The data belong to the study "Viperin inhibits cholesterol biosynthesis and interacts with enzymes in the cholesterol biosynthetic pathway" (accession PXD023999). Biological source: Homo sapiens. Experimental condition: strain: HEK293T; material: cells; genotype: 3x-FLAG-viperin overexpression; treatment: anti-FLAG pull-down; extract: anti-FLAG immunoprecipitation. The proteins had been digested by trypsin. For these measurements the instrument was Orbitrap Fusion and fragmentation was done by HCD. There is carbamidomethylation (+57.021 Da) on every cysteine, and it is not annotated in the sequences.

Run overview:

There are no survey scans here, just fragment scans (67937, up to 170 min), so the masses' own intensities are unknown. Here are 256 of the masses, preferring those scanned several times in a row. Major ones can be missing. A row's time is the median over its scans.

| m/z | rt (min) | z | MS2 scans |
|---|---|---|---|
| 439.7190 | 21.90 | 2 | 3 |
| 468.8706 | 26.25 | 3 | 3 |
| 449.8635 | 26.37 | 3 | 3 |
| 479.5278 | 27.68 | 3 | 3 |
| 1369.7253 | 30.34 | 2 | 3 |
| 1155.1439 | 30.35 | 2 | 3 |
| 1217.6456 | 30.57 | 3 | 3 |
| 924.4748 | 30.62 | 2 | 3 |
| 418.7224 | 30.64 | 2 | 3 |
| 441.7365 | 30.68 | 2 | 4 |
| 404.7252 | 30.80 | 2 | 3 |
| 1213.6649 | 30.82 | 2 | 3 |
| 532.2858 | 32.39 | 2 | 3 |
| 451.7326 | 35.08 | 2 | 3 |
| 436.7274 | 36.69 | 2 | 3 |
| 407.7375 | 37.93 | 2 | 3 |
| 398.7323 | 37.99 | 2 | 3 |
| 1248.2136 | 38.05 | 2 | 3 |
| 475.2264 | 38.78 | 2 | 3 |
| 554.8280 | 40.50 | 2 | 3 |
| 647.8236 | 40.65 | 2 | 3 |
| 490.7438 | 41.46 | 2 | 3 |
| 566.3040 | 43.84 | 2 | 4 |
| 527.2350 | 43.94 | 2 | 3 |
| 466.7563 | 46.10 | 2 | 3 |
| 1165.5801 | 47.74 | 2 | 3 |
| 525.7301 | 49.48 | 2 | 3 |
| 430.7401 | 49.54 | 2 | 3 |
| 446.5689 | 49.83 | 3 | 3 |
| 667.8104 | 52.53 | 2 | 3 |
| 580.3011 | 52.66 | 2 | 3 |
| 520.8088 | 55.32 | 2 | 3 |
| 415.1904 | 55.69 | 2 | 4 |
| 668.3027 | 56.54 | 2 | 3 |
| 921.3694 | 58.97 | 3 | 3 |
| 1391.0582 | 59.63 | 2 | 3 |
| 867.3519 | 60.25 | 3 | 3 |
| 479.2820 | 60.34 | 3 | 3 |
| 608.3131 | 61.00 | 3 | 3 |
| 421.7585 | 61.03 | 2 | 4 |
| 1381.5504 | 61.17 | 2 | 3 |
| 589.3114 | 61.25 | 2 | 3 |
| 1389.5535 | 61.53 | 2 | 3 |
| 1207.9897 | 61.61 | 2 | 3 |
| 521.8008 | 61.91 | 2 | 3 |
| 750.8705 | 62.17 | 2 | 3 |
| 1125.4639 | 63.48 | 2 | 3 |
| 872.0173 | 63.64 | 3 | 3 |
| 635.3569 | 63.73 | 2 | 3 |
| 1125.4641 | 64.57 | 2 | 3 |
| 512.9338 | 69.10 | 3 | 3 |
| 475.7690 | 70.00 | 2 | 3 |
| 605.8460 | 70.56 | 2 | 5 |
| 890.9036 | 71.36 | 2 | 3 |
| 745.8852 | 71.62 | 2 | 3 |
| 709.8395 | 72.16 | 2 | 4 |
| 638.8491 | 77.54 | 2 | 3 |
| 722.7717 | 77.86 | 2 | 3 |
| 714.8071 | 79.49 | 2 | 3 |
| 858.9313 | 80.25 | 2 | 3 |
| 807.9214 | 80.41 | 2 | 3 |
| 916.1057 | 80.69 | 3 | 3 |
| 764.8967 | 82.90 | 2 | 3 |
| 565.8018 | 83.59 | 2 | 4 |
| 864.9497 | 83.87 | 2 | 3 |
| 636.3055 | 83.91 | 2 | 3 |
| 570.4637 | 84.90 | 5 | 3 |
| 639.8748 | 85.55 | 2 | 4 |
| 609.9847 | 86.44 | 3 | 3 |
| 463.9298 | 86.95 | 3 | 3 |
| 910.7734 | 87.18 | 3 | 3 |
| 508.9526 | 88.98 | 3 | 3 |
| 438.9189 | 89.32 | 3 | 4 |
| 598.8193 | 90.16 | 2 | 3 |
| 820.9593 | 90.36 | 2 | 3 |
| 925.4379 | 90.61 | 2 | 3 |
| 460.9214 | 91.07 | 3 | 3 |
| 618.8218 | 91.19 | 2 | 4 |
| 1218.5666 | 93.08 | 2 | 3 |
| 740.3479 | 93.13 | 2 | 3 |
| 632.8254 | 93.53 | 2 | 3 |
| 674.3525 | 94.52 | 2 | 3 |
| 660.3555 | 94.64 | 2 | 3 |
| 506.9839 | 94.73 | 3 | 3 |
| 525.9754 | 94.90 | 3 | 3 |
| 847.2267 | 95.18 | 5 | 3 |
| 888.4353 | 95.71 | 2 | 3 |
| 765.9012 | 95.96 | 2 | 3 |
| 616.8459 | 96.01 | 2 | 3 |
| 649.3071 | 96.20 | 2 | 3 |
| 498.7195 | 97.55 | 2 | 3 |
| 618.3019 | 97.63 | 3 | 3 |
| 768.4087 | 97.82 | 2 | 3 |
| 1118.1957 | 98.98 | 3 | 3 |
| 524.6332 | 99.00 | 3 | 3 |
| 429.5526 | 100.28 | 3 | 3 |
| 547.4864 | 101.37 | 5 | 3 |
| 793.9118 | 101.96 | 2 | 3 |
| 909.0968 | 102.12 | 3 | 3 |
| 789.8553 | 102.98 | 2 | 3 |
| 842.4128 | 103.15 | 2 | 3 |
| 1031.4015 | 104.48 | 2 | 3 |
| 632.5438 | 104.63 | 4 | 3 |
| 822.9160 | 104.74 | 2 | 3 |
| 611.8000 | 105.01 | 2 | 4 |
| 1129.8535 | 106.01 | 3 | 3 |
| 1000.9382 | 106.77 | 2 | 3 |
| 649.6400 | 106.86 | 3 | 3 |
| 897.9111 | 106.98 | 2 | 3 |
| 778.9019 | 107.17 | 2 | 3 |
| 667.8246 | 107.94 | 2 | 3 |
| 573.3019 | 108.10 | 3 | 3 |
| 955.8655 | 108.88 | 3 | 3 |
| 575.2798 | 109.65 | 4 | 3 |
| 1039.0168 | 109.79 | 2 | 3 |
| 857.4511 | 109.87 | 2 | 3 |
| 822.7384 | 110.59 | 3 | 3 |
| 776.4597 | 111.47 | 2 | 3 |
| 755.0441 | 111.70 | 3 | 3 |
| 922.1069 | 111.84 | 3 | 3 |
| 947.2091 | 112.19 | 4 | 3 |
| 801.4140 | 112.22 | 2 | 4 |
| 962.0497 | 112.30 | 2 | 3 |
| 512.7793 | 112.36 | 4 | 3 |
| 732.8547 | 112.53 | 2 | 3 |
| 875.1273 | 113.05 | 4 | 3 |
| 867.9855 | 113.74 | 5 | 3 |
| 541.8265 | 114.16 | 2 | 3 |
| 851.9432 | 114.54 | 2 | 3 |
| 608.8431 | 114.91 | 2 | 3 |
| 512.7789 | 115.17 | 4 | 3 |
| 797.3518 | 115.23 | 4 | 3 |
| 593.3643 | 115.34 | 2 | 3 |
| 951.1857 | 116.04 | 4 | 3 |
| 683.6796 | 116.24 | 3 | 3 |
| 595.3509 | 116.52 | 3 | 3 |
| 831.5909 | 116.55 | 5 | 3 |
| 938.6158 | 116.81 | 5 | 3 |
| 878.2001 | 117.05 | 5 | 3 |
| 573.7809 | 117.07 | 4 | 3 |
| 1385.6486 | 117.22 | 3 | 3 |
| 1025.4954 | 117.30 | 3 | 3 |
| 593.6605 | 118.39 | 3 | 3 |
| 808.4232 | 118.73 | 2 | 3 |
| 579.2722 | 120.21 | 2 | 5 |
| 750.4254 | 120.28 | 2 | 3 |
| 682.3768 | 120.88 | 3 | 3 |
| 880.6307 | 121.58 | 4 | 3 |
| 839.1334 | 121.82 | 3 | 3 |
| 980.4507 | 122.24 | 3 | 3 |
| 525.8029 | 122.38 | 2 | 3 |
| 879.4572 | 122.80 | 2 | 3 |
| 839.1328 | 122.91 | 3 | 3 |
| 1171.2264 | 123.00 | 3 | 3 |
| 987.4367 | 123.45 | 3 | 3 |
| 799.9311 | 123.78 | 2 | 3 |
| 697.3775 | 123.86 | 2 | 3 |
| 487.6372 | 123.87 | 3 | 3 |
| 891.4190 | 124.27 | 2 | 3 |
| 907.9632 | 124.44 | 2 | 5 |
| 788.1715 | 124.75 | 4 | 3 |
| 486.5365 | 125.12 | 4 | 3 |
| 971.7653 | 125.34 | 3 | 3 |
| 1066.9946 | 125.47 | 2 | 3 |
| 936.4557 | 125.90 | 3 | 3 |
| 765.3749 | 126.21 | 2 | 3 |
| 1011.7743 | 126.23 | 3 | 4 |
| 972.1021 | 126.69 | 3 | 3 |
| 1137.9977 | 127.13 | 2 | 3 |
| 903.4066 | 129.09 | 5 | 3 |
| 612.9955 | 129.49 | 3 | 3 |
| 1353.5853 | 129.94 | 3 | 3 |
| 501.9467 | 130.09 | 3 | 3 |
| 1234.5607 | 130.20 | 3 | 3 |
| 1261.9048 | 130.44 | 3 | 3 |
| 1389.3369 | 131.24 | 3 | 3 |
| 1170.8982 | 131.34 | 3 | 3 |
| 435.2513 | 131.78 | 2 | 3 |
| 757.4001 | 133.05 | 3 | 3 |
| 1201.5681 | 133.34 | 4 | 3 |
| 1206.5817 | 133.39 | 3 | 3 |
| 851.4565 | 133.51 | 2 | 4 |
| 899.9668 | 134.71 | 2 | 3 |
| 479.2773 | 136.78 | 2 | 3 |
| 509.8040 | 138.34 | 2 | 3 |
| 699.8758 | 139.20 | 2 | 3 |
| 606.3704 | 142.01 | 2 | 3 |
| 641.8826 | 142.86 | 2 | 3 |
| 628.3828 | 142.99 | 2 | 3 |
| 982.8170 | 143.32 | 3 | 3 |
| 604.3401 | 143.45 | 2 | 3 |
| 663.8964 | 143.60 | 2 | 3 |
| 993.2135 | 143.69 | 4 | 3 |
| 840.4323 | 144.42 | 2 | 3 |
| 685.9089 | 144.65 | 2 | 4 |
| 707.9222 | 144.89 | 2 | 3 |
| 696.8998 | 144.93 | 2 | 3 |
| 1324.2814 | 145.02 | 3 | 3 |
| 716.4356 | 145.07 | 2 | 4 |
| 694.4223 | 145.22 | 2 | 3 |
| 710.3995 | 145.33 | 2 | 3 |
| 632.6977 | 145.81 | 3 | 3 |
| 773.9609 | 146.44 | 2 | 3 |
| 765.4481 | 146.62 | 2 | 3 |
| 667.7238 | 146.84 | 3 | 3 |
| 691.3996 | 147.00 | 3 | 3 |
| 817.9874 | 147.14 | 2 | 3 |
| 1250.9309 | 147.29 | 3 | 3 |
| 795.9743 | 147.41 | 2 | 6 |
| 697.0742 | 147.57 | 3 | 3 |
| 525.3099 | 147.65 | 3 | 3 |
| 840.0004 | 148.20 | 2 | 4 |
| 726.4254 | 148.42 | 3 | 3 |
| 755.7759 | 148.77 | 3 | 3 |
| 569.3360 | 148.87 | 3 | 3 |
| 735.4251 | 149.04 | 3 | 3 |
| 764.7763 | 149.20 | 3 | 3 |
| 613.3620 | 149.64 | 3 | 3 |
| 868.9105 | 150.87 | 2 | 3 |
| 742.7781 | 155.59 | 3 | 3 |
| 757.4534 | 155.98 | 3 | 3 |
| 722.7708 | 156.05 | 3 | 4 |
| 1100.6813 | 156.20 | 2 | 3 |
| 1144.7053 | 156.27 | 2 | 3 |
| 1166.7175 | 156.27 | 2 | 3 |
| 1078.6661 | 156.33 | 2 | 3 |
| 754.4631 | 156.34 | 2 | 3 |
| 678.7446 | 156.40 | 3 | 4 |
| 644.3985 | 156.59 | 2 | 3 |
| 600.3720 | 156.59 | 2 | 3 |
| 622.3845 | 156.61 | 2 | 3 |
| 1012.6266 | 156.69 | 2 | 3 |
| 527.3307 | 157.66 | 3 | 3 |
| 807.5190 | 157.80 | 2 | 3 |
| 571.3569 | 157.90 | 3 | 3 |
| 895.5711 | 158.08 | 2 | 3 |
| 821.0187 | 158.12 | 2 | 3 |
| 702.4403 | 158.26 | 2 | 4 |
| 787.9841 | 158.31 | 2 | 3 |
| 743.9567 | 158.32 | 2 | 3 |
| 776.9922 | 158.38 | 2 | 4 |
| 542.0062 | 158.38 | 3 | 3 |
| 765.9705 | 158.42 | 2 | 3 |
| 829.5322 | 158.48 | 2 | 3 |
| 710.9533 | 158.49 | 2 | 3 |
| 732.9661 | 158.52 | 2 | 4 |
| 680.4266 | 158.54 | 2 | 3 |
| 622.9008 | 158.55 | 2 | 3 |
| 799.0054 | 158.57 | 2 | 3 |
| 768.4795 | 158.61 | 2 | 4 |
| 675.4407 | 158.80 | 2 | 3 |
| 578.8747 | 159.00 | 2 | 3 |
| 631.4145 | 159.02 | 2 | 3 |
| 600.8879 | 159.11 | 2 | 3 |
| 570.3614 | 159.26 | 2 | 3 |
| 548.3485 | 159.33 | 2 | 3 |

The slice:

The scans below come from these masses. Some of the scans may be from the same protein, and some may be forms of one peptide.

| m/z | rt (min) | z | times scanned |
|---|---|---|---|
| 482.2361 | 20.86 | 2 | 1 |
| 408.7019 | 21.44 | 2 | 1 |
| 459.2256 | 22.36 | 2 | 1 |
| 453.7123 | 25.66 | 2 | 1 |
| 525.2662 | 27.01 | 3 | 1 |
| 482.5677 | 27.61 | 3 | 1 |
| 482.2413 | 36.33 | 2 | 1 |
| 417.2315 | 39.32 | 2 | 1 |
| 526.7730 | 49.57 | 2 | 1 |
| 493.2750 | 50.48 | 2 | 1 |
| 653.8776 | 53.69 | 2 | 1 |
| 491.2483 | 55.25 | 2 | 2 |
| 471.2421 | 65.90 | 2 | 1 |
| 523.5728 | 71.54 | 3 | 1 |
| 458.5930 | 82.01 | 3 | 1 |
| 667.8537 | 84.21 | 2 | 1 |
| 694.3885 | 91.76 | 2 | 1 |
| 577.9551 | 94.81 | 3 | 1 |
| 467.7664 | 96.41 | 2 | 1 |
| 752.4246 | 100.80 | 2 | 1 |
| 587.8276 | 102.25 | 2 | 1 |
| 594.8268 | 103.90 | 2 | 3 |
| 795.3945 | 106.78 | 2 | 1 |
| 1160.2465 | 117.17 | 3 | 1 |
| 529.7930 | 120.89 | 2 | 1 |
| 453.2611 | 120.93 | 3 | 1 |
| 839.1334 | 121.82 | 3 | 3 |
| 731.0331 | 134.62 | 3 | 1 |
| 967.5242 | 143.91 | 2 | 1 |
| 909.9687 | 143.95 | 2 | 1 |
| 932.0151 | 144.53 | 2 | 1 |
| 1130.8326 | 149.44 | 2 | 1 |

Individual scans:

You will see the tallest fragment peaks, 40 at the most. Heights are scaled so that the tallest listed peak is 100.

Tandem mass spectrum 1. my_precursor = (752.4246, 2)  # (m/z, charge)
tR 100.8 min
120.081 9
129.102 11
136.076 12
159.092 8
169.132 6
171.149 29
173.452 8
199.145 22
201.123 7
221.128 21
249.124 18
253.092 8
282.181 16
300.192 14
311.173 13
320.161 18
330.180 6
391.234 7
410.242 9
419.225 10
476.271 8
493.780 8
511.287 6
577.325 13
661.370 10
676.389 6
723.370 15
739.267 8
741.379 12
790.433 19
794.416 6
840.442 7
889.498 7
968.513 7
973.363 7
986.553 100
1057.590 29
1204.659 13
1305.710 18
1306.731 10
Peaks accounted for: Imm-F = 120.081 | y(1)-H2O = 129.102 | a(2) = 171.149 | b(2) = 199.145 | internal-VT = 201.123 | internal-TF-CO = 221.128 | internal-TF = 249.124 | b(3)-H2O = 282.181 | b(3) = 300.192 | internal-PVN = 311.173 | internal-TFA = 320.161 | internal-PVNV = 410.242 | y(4) = 476.271 | y(9)++ = 493.780 | internal-PVNVT = 511.287 | y(5) = 577.325 | y(6) = 676.389 | y(7) = 790.433 | y(8) = 889.498 | y(9) = 986.553 | y(10) = 1057.590 | y(11) = 1204.659 | y(12) = 1305.710
Possible sequences:
  VVTFAPVNVTTEVK: almost certain
From: Elongation factor 1-alpha 1 (EEF1A1, P68104) (or a close relative)

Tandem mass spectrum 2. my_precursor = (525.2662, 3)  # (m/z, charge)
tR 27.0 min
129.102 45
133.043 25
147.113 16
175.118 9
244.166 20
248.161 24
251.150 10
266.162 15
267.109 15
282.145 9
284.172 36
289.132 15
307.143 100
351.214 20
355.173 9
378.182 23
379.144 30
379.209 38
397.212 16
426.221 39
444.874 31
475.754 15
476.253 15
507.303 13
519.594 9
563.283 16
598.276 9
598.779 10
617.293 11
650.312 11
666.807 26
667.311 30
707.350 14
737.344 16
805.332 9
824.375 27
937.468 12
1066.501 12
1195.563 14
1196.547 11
Peaks accounted for: y(1) = 175.118 | y(4)++ = 282.145 | y(3) = 426.221 | y(11)+++ = 444.874 | prec-NH3+++ = 519.594 | y(4) = 563.283 | y(10)++ = 598.276 | y(10)++ isotope = 598.779 | y(5) = 650.312 | y(11)++ = 666.807 | y(11)++ isotope = 667.311 | y(6) = 737.344 | y(7) = 824.375 | y(8) = 937.468 | y(9) = 1066.501
Possible sequences:
  KLHEELSSSHHNR: almost certain
From: Corepressor interacting with RBPJ 1 (CIR1, Q86X95)

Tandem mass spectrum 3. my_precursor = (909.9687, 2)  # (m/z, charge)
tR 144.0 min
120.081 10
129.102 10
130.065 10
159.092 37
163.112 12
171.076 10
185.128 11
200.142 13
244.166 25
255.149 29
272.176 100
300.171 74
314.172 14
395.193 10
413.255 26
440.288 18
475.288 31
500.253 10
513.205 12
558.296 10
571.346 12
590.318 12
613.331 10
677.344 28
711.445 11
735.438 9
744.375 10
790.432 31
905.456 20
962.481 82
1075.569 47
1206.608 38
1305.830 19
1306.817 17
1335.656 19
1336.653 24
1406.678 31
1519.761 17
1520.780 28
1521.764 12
Peaks accounted for: y(1)-H2O = 129.102 | Imm-W = 159.092 | internal-LA = 185.128 | a(2) = 272.176 | b(2) = 300.171 | internal-LAE = 314.172 | b(3) = 413.255 | y(4) = 475.288 | y(5) = 590.318 | b(5) = 613.331 | y(6) = 677.344 | b(6) = 744.375 | y(7) = 790.432 | y(8) = 905.456 | y(9) = 962.481 | y(10) = 1075.569 | y(11) = 1206.608 | y(12) = 1335.656 | y(12) isotope = 1336.653 | y(13) = 1406.678 | y(14) = 1519.761
Possible sequences:
  WLLAEMLGDLSDSQLK: almost certain
From: Eukaryotic translation initiation factor 3 subunit K (EIF3K, Q9UBQ5)

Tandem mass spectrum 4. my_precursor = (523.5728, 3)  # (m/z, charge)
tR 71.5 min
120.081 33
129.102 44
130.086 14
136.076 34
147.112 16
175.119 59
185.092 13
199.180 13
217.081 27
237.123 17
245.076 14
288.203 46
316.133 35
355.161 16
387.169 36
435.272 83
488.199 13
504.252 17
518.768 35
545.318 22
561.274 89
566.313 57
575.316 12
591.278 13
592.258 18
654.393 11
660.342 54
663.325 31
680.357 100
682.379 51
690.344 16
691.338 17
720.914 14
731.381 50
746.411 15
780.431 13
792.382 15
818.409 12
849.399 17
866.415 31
Peaks accounted for: Imm-F = 120.081 | y(1) = 175.119 | a(2) = 217.081 | b(2) = 245.076 | y(2) = 288.203 | b(3)-H2O = 355.161 | y(3) = 435.272 | b(4) = 488.199 | y(4) = 566.313 | y(5)-NH3 = 663.325 | y(5) = 680.357 | y(7)-NH3 = 849.399 | y(7) = 866.415
Possible sequences:
  DEKDSQGENMFLR: almost certain
From: Nuclear pore complex protein Nup93 (NUP93, Q8N1F7)

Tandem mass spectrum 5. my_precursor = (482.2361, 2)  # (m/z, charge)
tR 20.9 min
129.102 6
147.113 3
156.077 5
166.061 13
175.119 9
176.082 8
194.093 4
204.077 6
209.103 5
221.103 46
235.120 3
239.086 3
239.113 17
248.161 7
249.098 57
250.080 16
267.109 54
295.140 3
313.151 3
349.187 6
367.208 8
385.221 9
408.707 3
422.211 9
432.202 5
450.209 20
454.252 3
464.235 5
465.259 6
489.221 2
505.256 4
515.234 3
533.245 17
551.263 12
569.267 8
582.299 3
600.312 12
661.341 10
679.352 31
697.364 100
Peaks accounted for: y(1)-H2O = 129.102 | y(1) = 147.113 | internal-HP = 235.120 | a(2) = 239.113 | y(2) = 248.161 | b(2)-H2O = 249.098 | b(2) = 267.109 | internal-PGGT = 313.151 | y(7)++ = 349.187 | y(3)-H2O = 367.208 | y(3) = 385.221 | y(8)-H2O++ = 408.707 | internal-PGGTH = 450.209 | y(6)-H2O = 582.299 | y(6) = 600.312 | y(7)-H2O = 679.352 | y(7) = 697.364
Possible sequences:
  EHPGGTHTK: almost certain
From: Corepressor interacting with RBPJ 1 (CIR1, Q86X95)

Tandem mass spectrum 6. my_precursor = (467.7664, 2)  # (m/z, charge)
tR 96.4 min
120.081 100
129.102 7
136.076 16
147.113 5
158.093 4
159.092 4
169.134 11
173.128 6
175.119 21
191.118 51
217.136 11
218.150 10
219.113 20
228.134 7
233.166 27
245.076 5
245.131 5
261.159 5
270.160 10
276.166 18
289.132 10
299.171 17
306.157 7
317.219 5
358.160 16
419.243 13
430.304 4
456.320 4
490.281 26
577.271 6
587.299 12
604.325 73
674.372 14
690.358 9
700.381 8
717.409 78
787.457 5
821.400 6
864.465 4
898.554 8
Peaks accounted for: Imm-F = 120.081 | y(1)-H2O = 129.102 | y(1) = 147.113 | y(2) = 218.150 | a(2) = 233.166 | b(2) = 261.159 | y(3) = 317.219 | internal-LED = 358.160 | y(4) = 430.304 | y(6) = 674.372 | y(7) = 787.457
Possible sequences:
  FLEDLVAK: almost certain
From: Uncharacterized protein C14orf119 (C14orf119, Q9NWQ9)

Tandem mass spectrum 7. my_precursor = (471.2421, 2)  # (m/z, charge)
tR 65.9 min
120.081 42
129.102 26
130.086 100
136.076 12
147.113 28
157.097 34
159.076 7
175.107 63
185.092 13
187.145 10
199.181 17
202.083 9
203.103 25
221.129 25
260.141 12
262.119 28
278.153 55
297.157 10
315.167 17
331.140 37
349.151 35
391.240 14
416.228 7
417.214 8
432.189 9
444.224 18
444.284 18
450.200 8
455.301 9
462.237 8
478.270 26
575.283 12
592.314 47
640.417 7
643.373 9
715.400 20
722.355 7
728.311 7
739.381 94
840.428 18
Peaks accounted for: Imm-F = 120.081 | y(1)-H2O = 129.102 | y(1)-NH3 = 130.086 | y(1) = 147.113 | a(2) = 175.107 | b(2)-H2O = 185.092 | internal-NS = 202.083 | b(2) = 203.103 | y(2)-H2O = 260.141 | internal-FN = 262.119 | y(2) = 278.153 | internal-NSI-H2O = 297.157 | internal-NSI = 315.167 | internal-FNS-H2O = 331.140 | internal-FNS = 349.151 | y(3) = 391.240 | internal-TFNS = 450.200 | prec-H2O++ = 462.237 | y(4) = 478.270 | y(5)-NH3 = 575.283 | y(5) = 592.314 | y(6)-NH3 = 722.355 | y(6) = 739.381 | y(7) = 840.428
Possible sequences:
  TTFNSIMK: almost certain
From: Actin, cytoplasmic 2 (ACTG1, P63261) (or a close relative)

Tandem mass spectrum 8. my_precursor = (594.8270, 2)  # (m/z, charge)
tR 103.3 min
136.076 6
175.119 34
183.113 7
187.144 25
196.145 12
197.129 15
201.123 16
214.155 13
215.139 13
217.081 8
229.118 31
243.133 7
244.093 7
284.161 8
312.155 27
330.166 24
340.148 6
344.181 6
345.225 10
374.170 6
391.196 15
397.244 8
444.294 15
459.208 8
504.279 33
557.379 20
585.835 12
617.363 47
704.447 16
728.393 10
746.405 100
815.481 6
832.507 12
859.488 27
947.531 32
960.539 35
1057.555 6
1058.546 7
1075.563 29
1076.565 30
Peaks accounted for: y(1) = 175.119 | internal-TI-CO = 187.144 | internal-TI-H2O = 197.129 | a(2) = 201.123 | internal-TI = 215.139 | internal-DT = 217.081 | b(2) = 229.118 | internal-IE = 243.133 | b(3)-H2O = 312.155 | b(3) = 330.166 | internal-TIE = 344.181 | y(3)-NH3 = 374.170 | y(3) = 391.196 | internal-DTIE = 459.208 | y(4) = 504.279 | y(5) = 617.363 | y(6)-H2O = 728.393 | y(6) = 746.405 | y(7) = 859.488 | y(8) = 960.539 | y(9)-H2O = 1057.555 | y(9)-NH3 = 1058.546 | y(9) = 1075.563 | y(9) isotope = 1076.565
Possible sequences:
  IDTIEIITDR: almost certain
From: Heterogeneous nuclear ribonucleoproteins A2/B1 (HNRNPA2B1, P22626)

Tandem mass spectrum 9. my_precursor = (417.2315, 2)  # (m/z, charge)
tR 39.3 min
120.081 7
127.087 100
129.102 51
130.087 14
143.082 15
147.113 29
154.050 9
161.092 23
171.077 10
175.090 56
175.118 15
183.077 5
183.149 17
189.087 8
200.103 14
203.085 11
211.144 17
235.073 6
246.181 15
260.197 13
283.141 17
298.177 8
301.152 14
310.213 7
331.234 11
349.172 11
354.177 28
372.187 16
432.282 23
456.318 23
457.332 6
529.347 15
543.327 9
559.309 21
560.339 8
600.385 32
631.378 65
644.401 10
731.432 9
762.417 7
Peaks accounted for: y(1)-H2O = 129.102 | y(1)-NH3 = 130.087 | y(1) = 147.113 | a(2) = 175.090 | b(2) = 203.085 | y(2) = 260.197 | internal-AQT-H2O = 283.141 | internal-AQT = 301.152 | y(3) = 331.234 | internal-AQTA = 372.187 | y(4) = 432.282 | y(5) = 560.339 | y(6) = 631.378 | y(7) = 762.417
Possible sequences:
  AMAQTAIK: almost certain
From: CUGBP Elav-like family member 1 (CELF1, Q92879)

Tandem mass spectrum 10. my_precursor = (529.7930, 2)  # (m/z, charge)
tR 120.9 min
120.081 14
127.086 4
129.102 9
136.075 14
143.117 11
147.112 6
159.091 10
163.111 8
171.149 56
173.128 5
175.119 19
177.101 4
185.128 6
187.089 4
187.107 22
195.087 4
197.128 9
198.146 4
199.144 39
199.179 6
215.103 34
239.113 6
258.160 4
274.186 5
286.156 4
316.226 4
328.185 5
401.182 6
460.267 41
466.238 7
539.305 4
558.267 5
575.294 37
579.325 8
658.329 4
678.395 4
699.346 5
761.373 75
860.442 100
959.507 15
Peaks accounted for: Imm-W = 159.091 | a(2) = 171.149 | y(1) = 175.119 | b(2) = 199.144 | internal-VW-CO = 258.160 | y(2) = 274.186 | internal-VW = 286.156 | internal-VWD = 401.182 | y(3) = 460.267 | y(4)-NH3 = 558.267 | y(4) = 575.294 | y(5) = 761.373 | y(6) = 860.442 | y(7) = 959.507
Possible sequences:
  VVVWDWVR: almost certain
From: DDB1- and CUL4-associated factor 8 (DCAF8, Q5TAQ9)

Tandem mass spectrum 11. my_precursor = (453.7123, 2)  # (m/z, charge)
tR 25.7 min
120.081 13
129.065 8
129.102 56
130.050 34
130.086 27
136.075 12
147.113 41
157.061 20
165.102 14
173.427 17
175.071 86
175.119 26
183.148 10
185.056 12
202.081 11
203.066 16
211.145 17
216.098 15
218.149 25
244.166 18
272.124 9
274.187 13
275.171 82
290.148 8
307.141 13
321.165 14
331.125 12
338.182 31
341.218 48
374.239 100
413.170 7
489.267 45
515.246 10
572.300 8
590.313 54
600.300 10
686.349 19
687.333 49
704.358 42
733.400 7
Peaks accounted for: internal-GA = 129.065 | y(1)-H2O = 129.102 | y(1)-NH3 = 130.086 | y(1) = 147.113 | a(2) = 175.071 | b(2)-H2O = 185.056 | internal-SN = 202.081 | b(2) = 203.066 | internal-NT = 216.098 | y(2) = 218.149 | internal-DVG = 272.124 | y(3) = 275.171 | internal-NTD = 331.125 | y(4) = 374.239 | y(5) = 489.267 | y(6)-H2O = 572.300 | y(6) = 590.313 | y(7)-H2O = 686.349 | y(7)-NH3 = 687.333 | y(7) = 704.358
Possible sequences:
  DSNTDVGAK: almost certain
From: Phenylalanine--tRNA ligase beta subunit (FARSB, Q9NSD9)

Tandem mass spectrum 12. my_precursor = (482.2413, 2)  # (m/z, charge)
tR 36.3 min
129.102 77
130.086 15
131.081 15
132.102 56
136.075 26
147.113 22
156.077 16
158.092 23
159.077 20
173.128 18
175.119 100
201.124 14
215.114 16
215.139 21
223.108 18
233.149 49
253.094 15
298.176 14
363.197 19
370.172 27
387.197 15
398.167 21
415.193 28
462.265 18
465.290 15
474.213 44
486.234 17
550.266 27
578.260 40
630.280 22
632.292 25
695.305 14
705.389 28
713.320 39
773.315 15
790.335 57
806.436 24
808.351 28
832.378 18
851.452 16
Peaks accounted for: y(1) = 132.102 | y(2)-H2O = 215.139 | y(2) = 233.149 | a(4) = 387.197 | b(4)-NH3 = 398.167 | b(4) = 415.193 | b(5) = 486.234 | b(7) = 630.280 | b(8)-H2O = 713.320 | b(9) = 832.378
Possible sequences:
  KDGNASGTTL: almost certain
From: Elongation factor 1-alpha 1 (EEF1A1, P68104) (or a close relative)

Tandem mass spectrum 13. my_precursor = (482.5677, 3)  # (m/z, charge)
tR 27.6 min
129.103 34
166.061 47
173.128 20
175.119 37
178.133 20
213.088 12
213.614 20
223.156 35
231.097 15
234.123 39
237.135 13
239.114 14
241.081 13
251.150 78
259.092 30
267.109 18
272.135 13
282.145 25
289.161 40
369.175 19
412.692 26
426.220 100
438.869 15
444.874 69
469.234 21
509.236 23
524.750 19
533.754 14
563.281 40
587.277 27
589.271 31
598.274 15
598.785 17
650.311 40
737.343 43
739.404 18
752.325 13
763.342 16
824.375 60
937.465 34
Compared with scan 2, this peptide measures about 128.10 Da lighter. The peaks in common include that scan's y(4), y(4)++, y(5), y(6), y(7), y(8), y(10)++ and y(11)+++.
Peaks accounted for: y(1) = 175.119 | y(3)++ = 213.614 | a(2) = 223.156 | internal-EE-CO = 231.097 | internal-HE-CO = 239.114 | internal-EE-H2O = 241.081 | b(2) = 251.150 | internal-EE = 259.092 | internal-HE = 267.109 | y(2)-NH3 = 272.135 | y(4)++ = 282.145 | y(2) = 289.161 | y(6)++ = 369.175 | y(7)++ = 412.692 | y(3) = 426.220 | y(11)+++ = 444.874 | y(8)++ = 469.234 | b(4) = 509.236 | y(9)-H2O++ = 524.750 | y(9)++ = 533.754 | y(4) = 563.281 | y(10)-H2O++ = 589.271 | y(10)++ = 598.274 | y(5) = 650.311 | y(6) = 737.343 | y(7) = 824.375 | y(8) = 937.465
Possible sequences:
  LHEELSSSHHNR: almost certain
From: Corepressor interacting with RBPJ 1 (CIR1, Q86X95)

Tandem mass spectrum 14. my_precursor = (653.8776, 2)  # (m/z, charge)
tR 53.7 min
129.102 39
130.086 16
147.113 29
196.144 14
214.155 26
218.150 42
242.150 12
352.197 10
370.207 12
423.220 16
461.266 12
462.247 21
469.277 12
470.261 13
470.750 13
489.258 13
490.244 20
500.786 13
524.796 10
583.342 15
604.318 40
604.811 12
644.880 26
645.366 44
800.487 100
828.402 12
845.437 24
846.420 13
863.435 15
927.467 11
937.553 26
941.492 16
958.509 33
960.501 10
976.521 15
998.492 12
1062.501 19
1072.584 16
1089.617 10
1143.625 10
Peaks accounted for: y(1)-H2O = 129.102 | y(1)-NH3 = 130.086 | y(1) = 147.113 | a(2) = 214.155 | y(2) = 218.150 | b(2) = 242.150 | b(3)-H2O = 352.197 | b(3) = 370.207 | b(8)-H2O++ = 423.220 | y(9)++ = 469.277 | internal-PTASL = 470.261 | b(4)-H2O = 489.258 | b(4)-NH3 = 490.244 | y(10)-NH3++ = 524.796 | internal-PTASLI = 583.342 | b(5) = 604.318 | prec-NH3++ = 645.366 | y(8) = 800.487 | b(8) = 863.435 | y(9) = 937.553 | b(9)-H2O = 958.509 | b(9) = 976.521 | b(10)-NH3 = 1072.584 | b(11)-NH3 = 1143.625
Possible sequences:
  QIQHPTASLIAK: almost certain
From: T-complex protein 1 subunit zeta (CCT6A, P40227) (or a close relative)

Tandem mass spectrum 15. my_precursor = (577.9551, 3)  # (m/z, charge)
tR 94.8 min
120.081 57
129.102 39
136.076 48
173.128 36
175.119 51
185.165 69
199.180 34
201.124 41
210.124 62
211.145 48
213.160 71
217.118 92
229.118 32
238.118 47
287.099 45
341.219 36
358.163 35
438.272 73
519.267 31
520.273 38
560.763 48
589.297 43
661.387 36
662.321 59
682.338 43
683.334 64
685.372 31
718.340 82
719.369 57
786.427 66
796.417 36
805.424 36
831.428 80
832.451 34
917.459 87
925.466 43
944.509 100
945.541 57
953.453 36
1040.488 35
Peaks accounted for: y(2) = 217.118 | b(3) = 287.099 | y(9)++ = 560.763
Possible sequences:
  DGNVLLHEMQIQHPT: about even
From: T-complex protein 1 subunit zeta (CCT6A, P40227), if the peptide is right

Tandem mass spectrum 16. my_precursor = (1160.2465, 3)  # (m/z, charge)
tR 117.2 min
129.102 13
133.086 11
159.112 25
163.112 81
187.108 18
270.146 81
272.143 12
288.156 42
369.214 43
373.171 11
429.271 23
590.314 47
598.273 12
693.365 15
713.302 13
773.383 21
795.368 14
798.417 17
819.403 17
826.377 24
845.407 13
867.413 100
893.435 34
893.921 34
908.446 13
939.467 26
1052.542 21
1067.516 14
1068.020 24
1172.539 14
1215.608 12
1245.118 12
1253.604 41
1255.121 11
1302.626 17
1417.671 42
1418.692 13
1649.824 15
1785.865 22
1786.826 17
Peaks accounted for: -
Possible sequences: none found

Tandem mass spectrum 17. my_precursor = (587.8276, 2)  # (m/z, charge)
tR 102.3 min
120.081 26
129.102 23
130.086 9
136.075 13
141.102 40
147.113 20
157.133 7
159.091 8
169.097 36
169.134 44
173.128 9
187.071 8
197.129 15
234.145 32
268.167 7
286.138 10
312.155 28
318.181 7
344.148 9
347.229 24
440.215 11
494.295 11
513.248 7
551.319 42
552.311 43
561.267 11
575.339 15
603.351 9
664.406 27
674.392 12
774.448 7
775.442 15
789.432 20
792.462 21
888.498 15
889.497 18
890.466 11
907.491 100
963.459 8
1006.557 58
Peaks accounted for: Imm-F = 120.081 | y(1)-H2O = 129.102 | y(1)-NH3 = 130.086 | a(2) = 141.102 | y(1) = 147.113 | b(2) = 169.097 | internal-PV-CO = 169.134 | internal-PV = 197.129 | y(2) = 234.145 | b(3) = 268.167 | internal-PVD = 312.155 | internal-LGF = 318.181 | y(3) = 347.229 | internal-PVDQ = 440.215 | y(4) = 494.295 | y(5) = 551.319 | y(10)++ = 552.311 | y(6) = 664.406 | y(7)-H2O = 774.448 | y(7)-NH3 = 775.442 | y(7) = 792.462 | y(8)-NH3 = 890.466 | y(8) = 907.491 | y(9) = 1006.557
Possible sequences:
  APVDQLGFLSK: almost certain
From: Adenosine 5'-monophosphoramidase HINT3 (HINT3, Q9NQE9)

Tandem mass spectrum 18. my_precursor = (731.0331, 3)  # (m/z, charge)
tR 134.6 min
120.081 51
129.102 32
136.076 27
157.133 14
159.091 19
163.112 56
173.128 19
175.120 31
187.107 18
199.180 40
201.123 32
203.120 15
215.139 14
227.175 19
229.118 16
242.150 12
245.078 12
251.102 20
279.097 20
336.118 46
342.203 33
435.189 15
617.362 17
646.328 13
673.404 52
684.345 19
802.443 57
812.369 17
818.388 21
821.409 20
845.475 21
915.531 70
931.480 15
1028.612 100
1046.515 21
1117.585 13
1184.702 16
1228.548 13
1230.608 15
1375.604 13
Peaks accounted for: Imm-F = 120.081 | Imm-Y = 136.076 | y(1) = 175.120 | a(2) = 199.180 | b(2) = 227.175 | b(3) = 342.203 | y(6) = 684.345 | y(13)++ = 812.369 | y(7) = 821.409 | y(10) = 1228.548 | y(11) = 1375.604
Possible sequences:
  LLDLITFFDEYHSGHIDR: highly likely
From: Nuclear pore complex protein Nup93 (NUP93, Q8N1F7)

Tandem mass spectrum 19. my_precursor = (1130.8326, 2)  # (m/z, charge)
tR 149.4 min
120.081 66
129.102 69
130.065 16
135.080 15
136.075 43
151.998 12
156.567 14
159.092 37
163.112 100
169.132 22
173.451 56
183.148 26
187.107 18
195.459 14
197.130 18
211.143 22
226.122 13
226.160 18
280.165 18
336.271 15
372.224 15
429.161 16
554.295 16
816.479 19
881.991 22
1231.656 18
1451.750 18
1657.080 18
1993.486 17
Peaks accounted for: -
Possible sequences: no confident match

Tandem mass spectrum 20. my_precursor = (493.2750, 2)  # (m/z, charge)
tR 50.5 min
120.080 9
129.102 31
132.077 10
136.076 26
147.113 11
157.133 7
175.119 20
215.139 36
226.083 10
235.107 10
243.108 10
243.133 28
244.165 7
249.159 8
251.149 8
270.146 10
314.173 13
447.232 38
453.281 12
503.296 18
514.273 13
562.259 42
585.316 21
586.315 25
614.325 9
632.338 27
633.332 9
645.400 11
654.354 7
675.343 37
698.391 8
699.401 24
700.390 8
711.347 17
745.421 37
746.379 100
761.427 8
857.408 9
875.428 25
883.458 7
Peaks accounted for: y(1) = 175.119 | b(3)-H2O = 270.146 | y(5) = 514.273 | y(6) = 585.316 | b(7) = 586.315 | y(7) = 698.391
Possible sequences:
  SSILAGGQPR: highly likely
From: Guanine nucleotide-binding protein subunit beta-like protein 1 (GNB1L, Q9BYB4)

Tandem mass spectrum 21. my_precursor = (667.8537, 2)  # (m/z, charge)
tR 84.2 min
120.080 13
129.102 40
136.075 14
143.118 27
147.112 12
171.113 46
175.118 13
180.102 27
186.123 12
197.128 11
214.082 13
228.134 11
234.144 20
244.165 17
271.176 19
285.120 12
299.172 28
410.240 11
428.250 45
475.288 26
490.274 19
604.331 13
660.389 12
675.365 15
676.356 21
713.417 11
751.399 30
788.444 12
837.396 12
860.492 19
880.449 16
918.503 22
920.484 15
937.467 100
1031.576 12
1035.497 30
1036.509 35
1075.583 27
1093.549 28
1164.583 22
Peaks accounted for: Imm-F = 120.080 | y(1)-H2O = 129.102 | a(2) = 143.118 | y(1) = 147.112 | b(2) = 171.113 | internal-AGV = 228.134 | y(2) = 234.144 | a(4) = 271.176 | b(4) = 299.172 | y(5) = 475.288 | y(6) = 604.331 | y(7) = 751.399 | y(8) = 880.449 | y(9) = 937.467 | y(11) = 1093.549 | y(12) = 1164.583
Possible sequences:
  VAAGVGEFEAGISK: almost certain
From: Elongation factor 1-alpha 1 (EEF1A1, P68104) (or a close relative)

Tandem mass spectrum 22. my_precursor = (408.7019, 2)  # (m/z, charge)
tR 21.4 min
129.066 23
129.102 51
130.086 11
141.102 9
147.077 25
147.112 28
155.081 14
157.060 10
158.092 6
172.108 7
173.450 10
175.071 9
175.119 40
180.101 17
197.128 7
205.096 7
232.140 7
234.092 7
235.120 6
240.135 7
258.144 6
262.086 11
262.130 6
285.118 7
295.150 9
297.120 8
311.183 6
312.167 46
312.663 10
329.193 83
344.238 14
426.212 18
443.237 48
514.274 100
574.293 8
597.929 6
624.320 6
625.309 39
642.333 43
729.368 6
Peaks accounted for: a(2) = 147.077 | internal-PG = 155.081 | b(2)-H2O = 157.060 | y(1)-NH3 = 158.092 | b(2) = 175.071 | y(1) = 175.119 | y(2) = 232.140 | b(3)-H2O = 285.118 | y(3)-H2O = 311.183 | y(3)-NH3 = 312.167 | y(3) = 329.193 | y(4)-NH3 = 426.212 | y(4) = 443.237 | y(5) = 514.274 | y(6)-NH3 = 625.309 | y(6) = 642.333 | y(7) = 729.368
Possible sequences:
  SSQANPGR: almost certain
From: Condensin-2 complex subunit D3 (NCAPD3, P42695)

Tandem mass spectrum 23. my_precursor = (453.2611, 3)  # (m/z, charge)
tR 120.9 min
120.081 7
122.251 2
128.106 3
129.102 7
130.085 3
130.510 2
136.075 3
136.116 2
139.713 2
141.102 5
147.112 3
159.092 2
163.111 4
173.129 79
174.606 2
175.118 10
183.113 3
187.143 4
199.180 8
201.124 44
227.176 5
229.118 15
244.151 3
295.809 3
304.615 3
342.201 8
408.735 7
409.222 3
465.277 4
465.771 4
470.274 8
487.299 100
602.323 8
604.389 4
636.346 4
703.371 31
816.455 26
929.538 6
Peaks accounted for: a(2) = 173.129 | y(1) = 175.118 | b(2)-H2O = 183.113 | internal-LL-CO = 199.180 | b(2) = 201.124 | internal-LL = 227.176 | internal-LD = 229.118 | y(4)++ = 244.151 | internal-LLD = 342.201 | y(7)++ = 408.735 | y(8)++ = 465.277 | y(4)-NH3 = 470.274 | y(4) = 487.299 | y(5) = 602.323 | y(6) = 703.371 | y(7) = 816.455 | y(8) = 929.538
Possible sequences:
  SLLDILTDPSKR: almost certain
From: Mediator of RNA polymerase II transcription subunit 15 (MED15, Q96RN5)

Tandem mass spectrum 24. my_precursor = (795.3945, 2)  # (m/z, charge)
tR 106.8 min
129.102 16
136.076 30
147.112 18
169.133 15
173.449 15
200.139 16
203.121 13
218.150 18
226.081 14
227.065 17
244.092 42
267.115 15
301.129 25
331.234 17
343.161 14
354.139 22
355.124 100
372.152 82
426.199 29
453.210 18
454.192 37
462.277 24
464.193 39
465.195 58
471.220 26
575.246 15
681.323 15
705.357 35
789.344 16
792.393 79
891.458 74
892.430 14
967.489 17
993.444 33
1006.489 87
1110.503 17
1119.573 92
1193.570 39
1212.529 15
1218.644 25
Peaks accounted for: y(1)-H2O = 129.102 | y(1) = 147.112 | y(2)-H2O = 200.139 | y(2) = 218.150 | b(2)-H2O = 226.081 | b(2)-NH3 = 227.065 | b(2) = 244.092 | y(3) = 331.234 | internal-DQV = 343.161 | b(3)-H2O = 354.139 | b(3)-NH3 = 355.124 | b(3) = 372.152 | b(4)-H2O = 453.210 | b(4)-NH3 = 454.192 | y(4) = 462.277 | b(4) = 471.220 | b(6)-H2O = 681.323 | y(7) = 705.357 | y(8) = 792.393 | y(9) = 891.458 | y(10) = 1006.489 | b(11)-H2O = 1110.503 | y(11) = 1119.573 | y(12) = 1218.644
Possible sequences:
  QDQVLDVSGADMLAK: almost certain
From: Monoacylglycerol lipase ABHD6 (ABHD6, Q9BV23)

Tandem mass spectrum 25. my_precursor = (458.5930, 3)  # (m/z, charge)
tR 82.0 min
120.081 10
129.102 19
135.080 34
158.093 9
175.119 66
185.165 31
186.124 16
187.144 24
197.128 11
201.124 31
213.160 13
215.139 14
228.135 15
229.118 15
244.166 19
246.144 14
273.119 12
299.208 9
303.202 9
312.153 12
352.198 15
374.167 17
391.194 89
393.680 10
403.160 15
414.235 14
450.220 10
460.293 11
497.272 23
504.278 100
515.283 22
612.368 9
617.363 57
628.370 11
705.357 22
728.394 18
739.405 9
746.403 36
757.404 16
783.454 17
Against scan 8, the neutral mass is about 185.12 Da heavier. Shared peaks include that scan's y(1), y(3), y(4), y(5) and y(6). Shifted by that mass: that scan's b(2) to 414.235 (b(4) here), b(3) to 515.283 (b(5) here).
Peaks accounted for: y(1)-NH3 = 158.093 | y(1) = 175.119 | b(2) = 186.124 | internal-TI-CO = 187.144 | internal-TI-H2O = 197.128 | internal-ID-CO = 201.124 | internal-TI = 215.139 | internal-ID = 229.118 | y(2)-NH3 = 273.119 | b(3) = 299.208 | y(3)-NH3 = 374.167 | y(3) = 391.194 | b(4) = 414.235 | b(5)-H2O = 497.272 | y(4) = 504.278 | b(5) = 515.283 | y(5) = 617.363 | b(6) = 628.370 | y(6)-H2O = 728.394 | b(7)-H2O = 739.405 | y(6) = 746.403 | b(7) = 757.404
Possible sequences:
  GKIDTIEIITDR: almost certain
From: Heterogeneous nuclear ribonucleoproteins A2/B1 (HNRNPA2B1, P22626)

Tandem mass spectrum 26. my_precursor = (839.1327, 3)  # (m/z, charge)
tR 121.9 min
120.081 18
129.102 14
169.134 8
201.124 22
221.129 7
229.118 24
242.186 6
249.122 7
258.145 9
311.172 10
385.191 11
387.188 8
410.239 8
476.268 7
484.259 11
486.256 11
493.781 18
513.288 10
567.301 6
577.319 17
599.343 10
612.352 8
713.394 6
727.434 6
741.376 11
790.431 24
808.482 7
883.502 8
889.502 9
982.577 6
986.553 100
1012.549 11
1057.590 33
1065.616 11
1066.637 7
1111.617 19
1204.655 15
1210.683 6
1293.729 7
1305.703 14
Relative to scan 1, the neutral mass is about 1011.54 Da heavier. The peaks in common include that scan's y(5), y(7), y(8), y(9), y(9)++, y(10), y(11) and y(12). Moved by the same mass: that scan's b(2) to 1210.683 (b(12) here).
Peaks accounted for: Imm-F = 120.081 | y(1)-H2O = 129.102 | a(2) = 201.124 | internal-TF-CO = 221.129 | b(2) = 229.118 | internal-LK = 242.186 | internal-TF = 249.122 | internal-TGV = 258.145 | internal-PVN = 311.172 | internal-PGMV = 385.191 | b(4) = 387.188 | internal-PVNV = 410.239 | y(4) = 476.268 | internal-PGMVV = 484.259 | b(5) = 486.256 | y(9)++ = 493.781 | y(5) = 577.319 | b(6) = 599.343 | b(7) = 727.434 | y(7) = 790.431 | y(8) = 889.502 | y(9) = 986.553 | b(10) = 1012.549 | y(10) = 1057.590 | b(11) = 1111.617 | y(11) = 1204.655 | b(12) = 1210.683 | b(13)-H2O = 1293.729 | y(12) = 1305.703
Possible sequences:
  VETGVLKPGMVVTFAPVNVTTEVK: almost certain
From: Elongation factor 1-alpha 1 (EEF1A1, P68104) (or a close relative)

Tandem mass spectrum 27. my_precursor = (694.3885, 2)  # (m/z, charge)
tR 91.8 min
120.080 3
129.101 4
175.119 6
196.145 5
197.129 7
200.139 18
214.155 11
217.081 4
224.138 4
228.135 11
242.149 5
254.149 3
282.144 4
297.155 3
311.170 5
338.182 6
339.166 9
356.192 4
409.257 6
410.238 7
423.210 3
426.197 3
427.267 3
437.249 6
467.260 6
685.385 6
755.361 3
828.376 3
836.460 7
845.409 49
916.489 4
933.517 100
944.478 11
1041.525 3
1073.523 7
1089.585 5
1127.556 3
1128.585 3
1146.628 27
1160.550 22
Peaks accounted for: y(1) = 175.119 | internal-VP = 197.129 | a(2) = 214.155 | b(2)-H2O = 224.138 | internal-LGG = 228.135 | b(2) = 242.149 | internal-GVP = 254.149 | b(3)-NH3 = 282.144 | internal-GGVP = 311.170 | b(4)-H2O = 338.182 | b(4)-NH3 = 339.166 | b(4) = 356.192 | b(5)-H2O = 437.249 | y(8)++ = 467.260 | prec-H2O++ = 685.385 | y(7) = 836.460 | y(8)-NH3 = 916.489 | y(8) = 933.517 | y(11) = 1146.628
Possible sequences:
  QLGGVPGTYQLVR: almost certain
From: Nuclear pore complex protein Nup93 (NUP93, Q8N1F7)

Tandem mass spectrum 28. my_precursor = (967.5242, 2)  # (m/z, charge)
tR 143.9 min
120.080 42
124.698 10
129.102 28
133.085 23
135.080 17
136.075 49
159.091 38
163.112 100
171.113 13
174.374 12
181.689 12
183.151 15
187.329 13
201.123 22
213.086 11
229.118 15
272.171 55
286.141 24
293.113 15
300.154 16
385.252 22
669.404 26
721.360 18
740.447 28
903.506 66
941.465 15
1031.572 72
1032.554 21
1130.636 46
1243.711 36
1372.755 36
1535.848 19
Peaks accounted for: Imm-Y = 136.075 | b(2) = 171.113 | internal-DL-CO = 201.123 | internal-DL = 229.118 | y(2) = 272.171 | b(3) = 286.141 | internal-YE = 293.113 | internal-ADL = 300.154 | y(3) = 385.252 | y(6) = 669.404 | y(7) = 740.447 | y(8) = 903.506 | y(9) = 1031.572 | y(10) = 1130.636 | y(11) = 1243.711 | y(12) = 1372.755 | y(13) = 1535.848
Possible sequences:
  VADLYELVQYAGNIIPR: almost certain
From: Vacuolar protein sorting-associated protein 35 (VPS35, Q96QK1)

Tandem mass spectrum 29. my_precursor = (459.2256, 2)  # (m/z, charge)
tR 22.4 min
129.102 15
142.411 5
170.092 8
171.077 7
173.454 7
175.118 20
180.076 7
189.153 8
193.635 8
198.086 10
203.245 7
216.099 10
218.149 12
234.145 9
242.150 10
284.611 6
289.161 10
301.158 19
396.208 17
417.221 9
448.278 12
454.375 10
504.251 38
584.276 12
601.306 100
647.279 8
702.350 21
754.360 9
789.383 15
Peaks accounted for: y(1) = 175.118 | b(2)-H2O = 198.086 | b(2) = 216.099 | y(2) = 289.161 | y(5)++ = 301.158 | y(3) = 417.221 | y(4) = 504.251 | y(5)-NH3 = 584.276 | y(5) = 601.306 | y(6) = 702.350 | y(7) = 789.383
Possible sequences:
  QSTPSQNR: almost certain
From: Ribosomal RNA processing protein 1 homolog A (RRP1, P56182)

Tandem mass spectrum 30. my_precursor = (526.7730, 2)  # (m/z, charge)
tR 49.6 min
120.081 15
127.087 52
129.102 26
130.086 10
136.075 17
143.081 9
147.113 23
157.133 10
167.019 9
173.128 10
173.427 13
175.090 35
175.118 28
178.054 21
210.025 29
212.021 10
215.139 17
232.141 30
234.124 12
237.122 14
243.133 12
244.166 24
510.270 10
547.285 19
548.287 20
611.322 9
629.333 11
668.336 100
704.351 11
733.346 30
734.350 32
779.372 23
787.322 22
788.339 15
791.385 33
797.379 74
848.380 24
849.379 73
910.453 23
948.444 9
Peaks accounted for: Imm-Y = 136.075 | b(2) = 143.081 | y(1) = 175.118 | y(4) = 510.270 | y(5) = 611.322 | y(6) = 668.336 | y(7)-H2O = 779.372 | y(7) = 797.379 | y(8) = 910.453
Possible sequences:
  AALEGTATYR: almost certain
From: Heme-binding protein 1 (HEBP1, Q9NRV9)

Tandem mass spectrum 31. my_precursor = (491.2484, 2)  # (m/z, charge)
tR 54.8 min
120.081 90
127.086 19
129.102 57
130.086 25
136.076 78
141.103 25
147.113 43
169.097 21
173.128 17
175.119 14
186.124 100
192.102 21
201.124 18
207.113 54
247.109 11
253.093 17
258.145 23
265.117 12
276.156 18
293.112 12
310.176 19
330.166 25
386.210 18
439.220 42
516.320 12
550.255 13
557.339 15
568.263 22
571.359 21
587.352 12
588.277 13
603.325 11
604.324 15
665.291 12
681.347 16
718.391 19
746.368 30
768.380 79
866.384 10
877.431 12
Peaks accounted for: y(1)-H2O = 129.102 | y(1)-NH3 = 130.086 | Imm-Y = 136.076 | y(1) = 147.113 | internal-SL-CO = 173.128 | a(2) = 186.124 | internal-SL = 201.124 | y(2)-H2O = 258.145 | internal-EY-CO = 265.117 | y(2) = 276.156 | internal-EY = 293.112 | internal-SLE = 330.166 | y(3) = 439.220 | y(4)-H2O = 550.255 | y(4) = 568.263 | y(5) = 681.347 | y(6) = 768.380
Possible sequences:
  NVSLEYEK: almost certain
From: T-complex protein 1 subunit zeta (CCT6A, P40227) (or a close relative)

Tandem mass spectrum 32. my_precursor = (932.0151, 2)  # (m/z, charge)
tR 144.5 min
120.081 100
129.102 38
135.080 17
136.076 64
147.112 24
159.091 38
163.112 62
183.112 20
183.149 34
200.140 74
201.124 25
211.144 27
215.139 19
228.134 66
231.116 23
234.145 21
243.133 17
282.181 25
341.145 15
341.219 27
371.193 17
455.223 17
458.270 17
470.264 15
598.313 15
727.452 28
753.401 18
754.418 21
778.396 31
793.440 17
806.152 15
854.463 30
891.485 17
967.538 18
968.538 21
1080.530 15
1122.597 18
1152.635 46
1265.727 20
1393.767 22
Peaks accounted for: Imm-F = 120.081 | y(1)-H2O = 129.102 | y(1) = 147.112 | a(2) = 200.140 | internal-LT = 215.139 | b(2) = 228.134 | y(2) = 234.145 | internal-LE = 243.133 | b(3) = 341.219 | internal-LEQ = 371.193 | b(4) = 470.264 | b(5) = 598.313 | y(7) = 753.401 | y(8) = 854.463 | y(9) = 967.538 | y(9) isotope = 968.538 | y(11) = 1152.635 | y(12) = 1265.727 | y(13) = 1393.767
Possible sequences:
  NILEQINALTGTLFTSK: almost certain
From: Elongation factor-like GTPase 1 (EFL1, Q7Z2Z2)

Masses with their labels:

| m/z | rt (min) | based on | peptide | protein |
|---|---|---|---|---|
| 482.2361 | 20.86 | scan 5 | EHPGGTHTK | CIR1 |
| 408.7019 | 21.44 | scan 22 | SSQANPGR | NCAPD3 |
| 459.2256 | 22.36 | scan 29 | QSTPSQNR | RRP1 |
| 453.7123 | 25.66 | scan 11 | DSNTDVGAK | FARSB |
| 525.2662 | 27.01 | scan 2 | KLHEELSSSHHNR | CIR1 |
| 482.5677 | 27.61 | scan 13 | LHEELSSSHHNR | CIR1 |
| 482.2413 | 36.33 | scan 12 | KDGNASGTTL | EEF1A1 (or a close relative) |
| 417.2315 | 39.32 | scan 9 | AMAQTAIK | CELF1 |
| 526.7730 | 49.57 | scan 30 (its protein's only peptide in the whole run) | AALEGTATYR | HEBP1 (rests on one peptide) |
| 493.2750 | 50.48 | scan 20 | SSILAGGQPR | GNB1L |
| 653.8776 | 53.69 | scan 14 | QIQHPTASLIAK | CCT6A (or a close relative) |
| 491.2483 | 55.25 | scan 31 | NVSLEYEK | CCT6A (or a close relative) |
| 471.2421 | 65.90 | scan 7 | TTFNSIMK | ACTG1 (or a close relative) |
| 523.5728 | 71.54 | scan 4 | DEKDSQGENMFLR | NUP93 |
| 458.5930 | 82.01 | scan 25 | GKIDTIEIITDR | HNRNPA2B1 |
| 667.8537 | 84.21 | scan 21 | VAAGVGEFEAGISK | EEF1A1 (or a close relative) |
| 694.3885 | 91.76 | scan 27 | QLGGVPGTYQLVR | NUP93 |
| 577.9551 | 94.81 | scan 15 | DGNVLLHEMQIQHPT (uncertain) | CCT6A, if the peptide is right |
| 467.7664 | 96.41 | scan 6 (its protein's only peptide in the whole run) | FLEDLVAK | C14orf119 (rests on one peptide) |
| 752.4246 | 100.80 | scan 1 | VVTFAPVNVTTEVK | EEF1A1 (or a close relative) |
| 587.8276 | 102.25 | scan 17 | APVDQLGFLSK | HINT3 |
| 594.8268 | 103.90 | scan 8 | IDTIEIITDR | HNRNPA2B1 |
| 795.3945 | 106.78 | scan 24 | QDQVLDVSGADMLAK | ABHD6 |
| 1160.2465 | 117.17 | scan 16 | unlabelled | - |
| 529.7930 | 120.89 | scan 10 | VVVWDWVR | DCAF8 |
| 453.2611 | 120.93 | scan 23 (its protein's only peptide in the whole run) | SLLDILTDPSKR | MED15 (rests on one peptide) |
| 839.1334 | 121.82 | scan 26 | VETGVLKPGMVVTFAPVNVTTEVK | EEF1A1 (or a close relative) |
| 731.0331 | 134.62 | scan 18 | LLDLITFFDEYHSGHIDR | NUP93 |
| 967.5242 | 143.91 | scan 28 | VADLYELVQYAGNIIPR | VPS35 |
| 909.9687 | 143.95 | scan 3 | WLLAEMLGDLSDSQLK | EIF3K |
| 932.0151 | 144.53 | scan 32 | NILEQINALTGTLFTSK | EFL1 |
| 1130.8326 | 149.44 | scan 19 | unlabelled | - |

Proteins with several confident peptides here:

- Scans 1, 12, 21 and 26: 4 peptides of Elongation factor 1-alpha 1 (EEF1A1, P68104). These scans cover residues 116-129, 219-228 and 267-290 of its 462 residues. Each could also come from a close relative.
- Scans 2, 5 and 13: 3 peptides of Corepressor interacting with RBPJ 1 (CIR1, Q86X95). These scans cover residues 317-329 and 437-445 of its 450 residues.
- Scans 4, 18 and 27: 3 peptides of Nuclear pore complex protein Nup93 (NUP93, Q8N1F7). These scans cover residues 282-294, 556-568 and 692-709 of its 819 residues.
- Scans 8 and 25: 2 peptides of Heterogeneous nuclear ribonucleoproteins A2/B1 (HNRNPA2B1, P22626). These scans cover residues 136-147 of its 353 residues.
- Scans 14 and 31: 2 peptides of T-complex protein 1 subunit zeta (CCT6A, P40227). These scans cover residues 68-79 and 234-241 of its 531 residues. Each could also come from a close relative. Scan 15 may belong here too.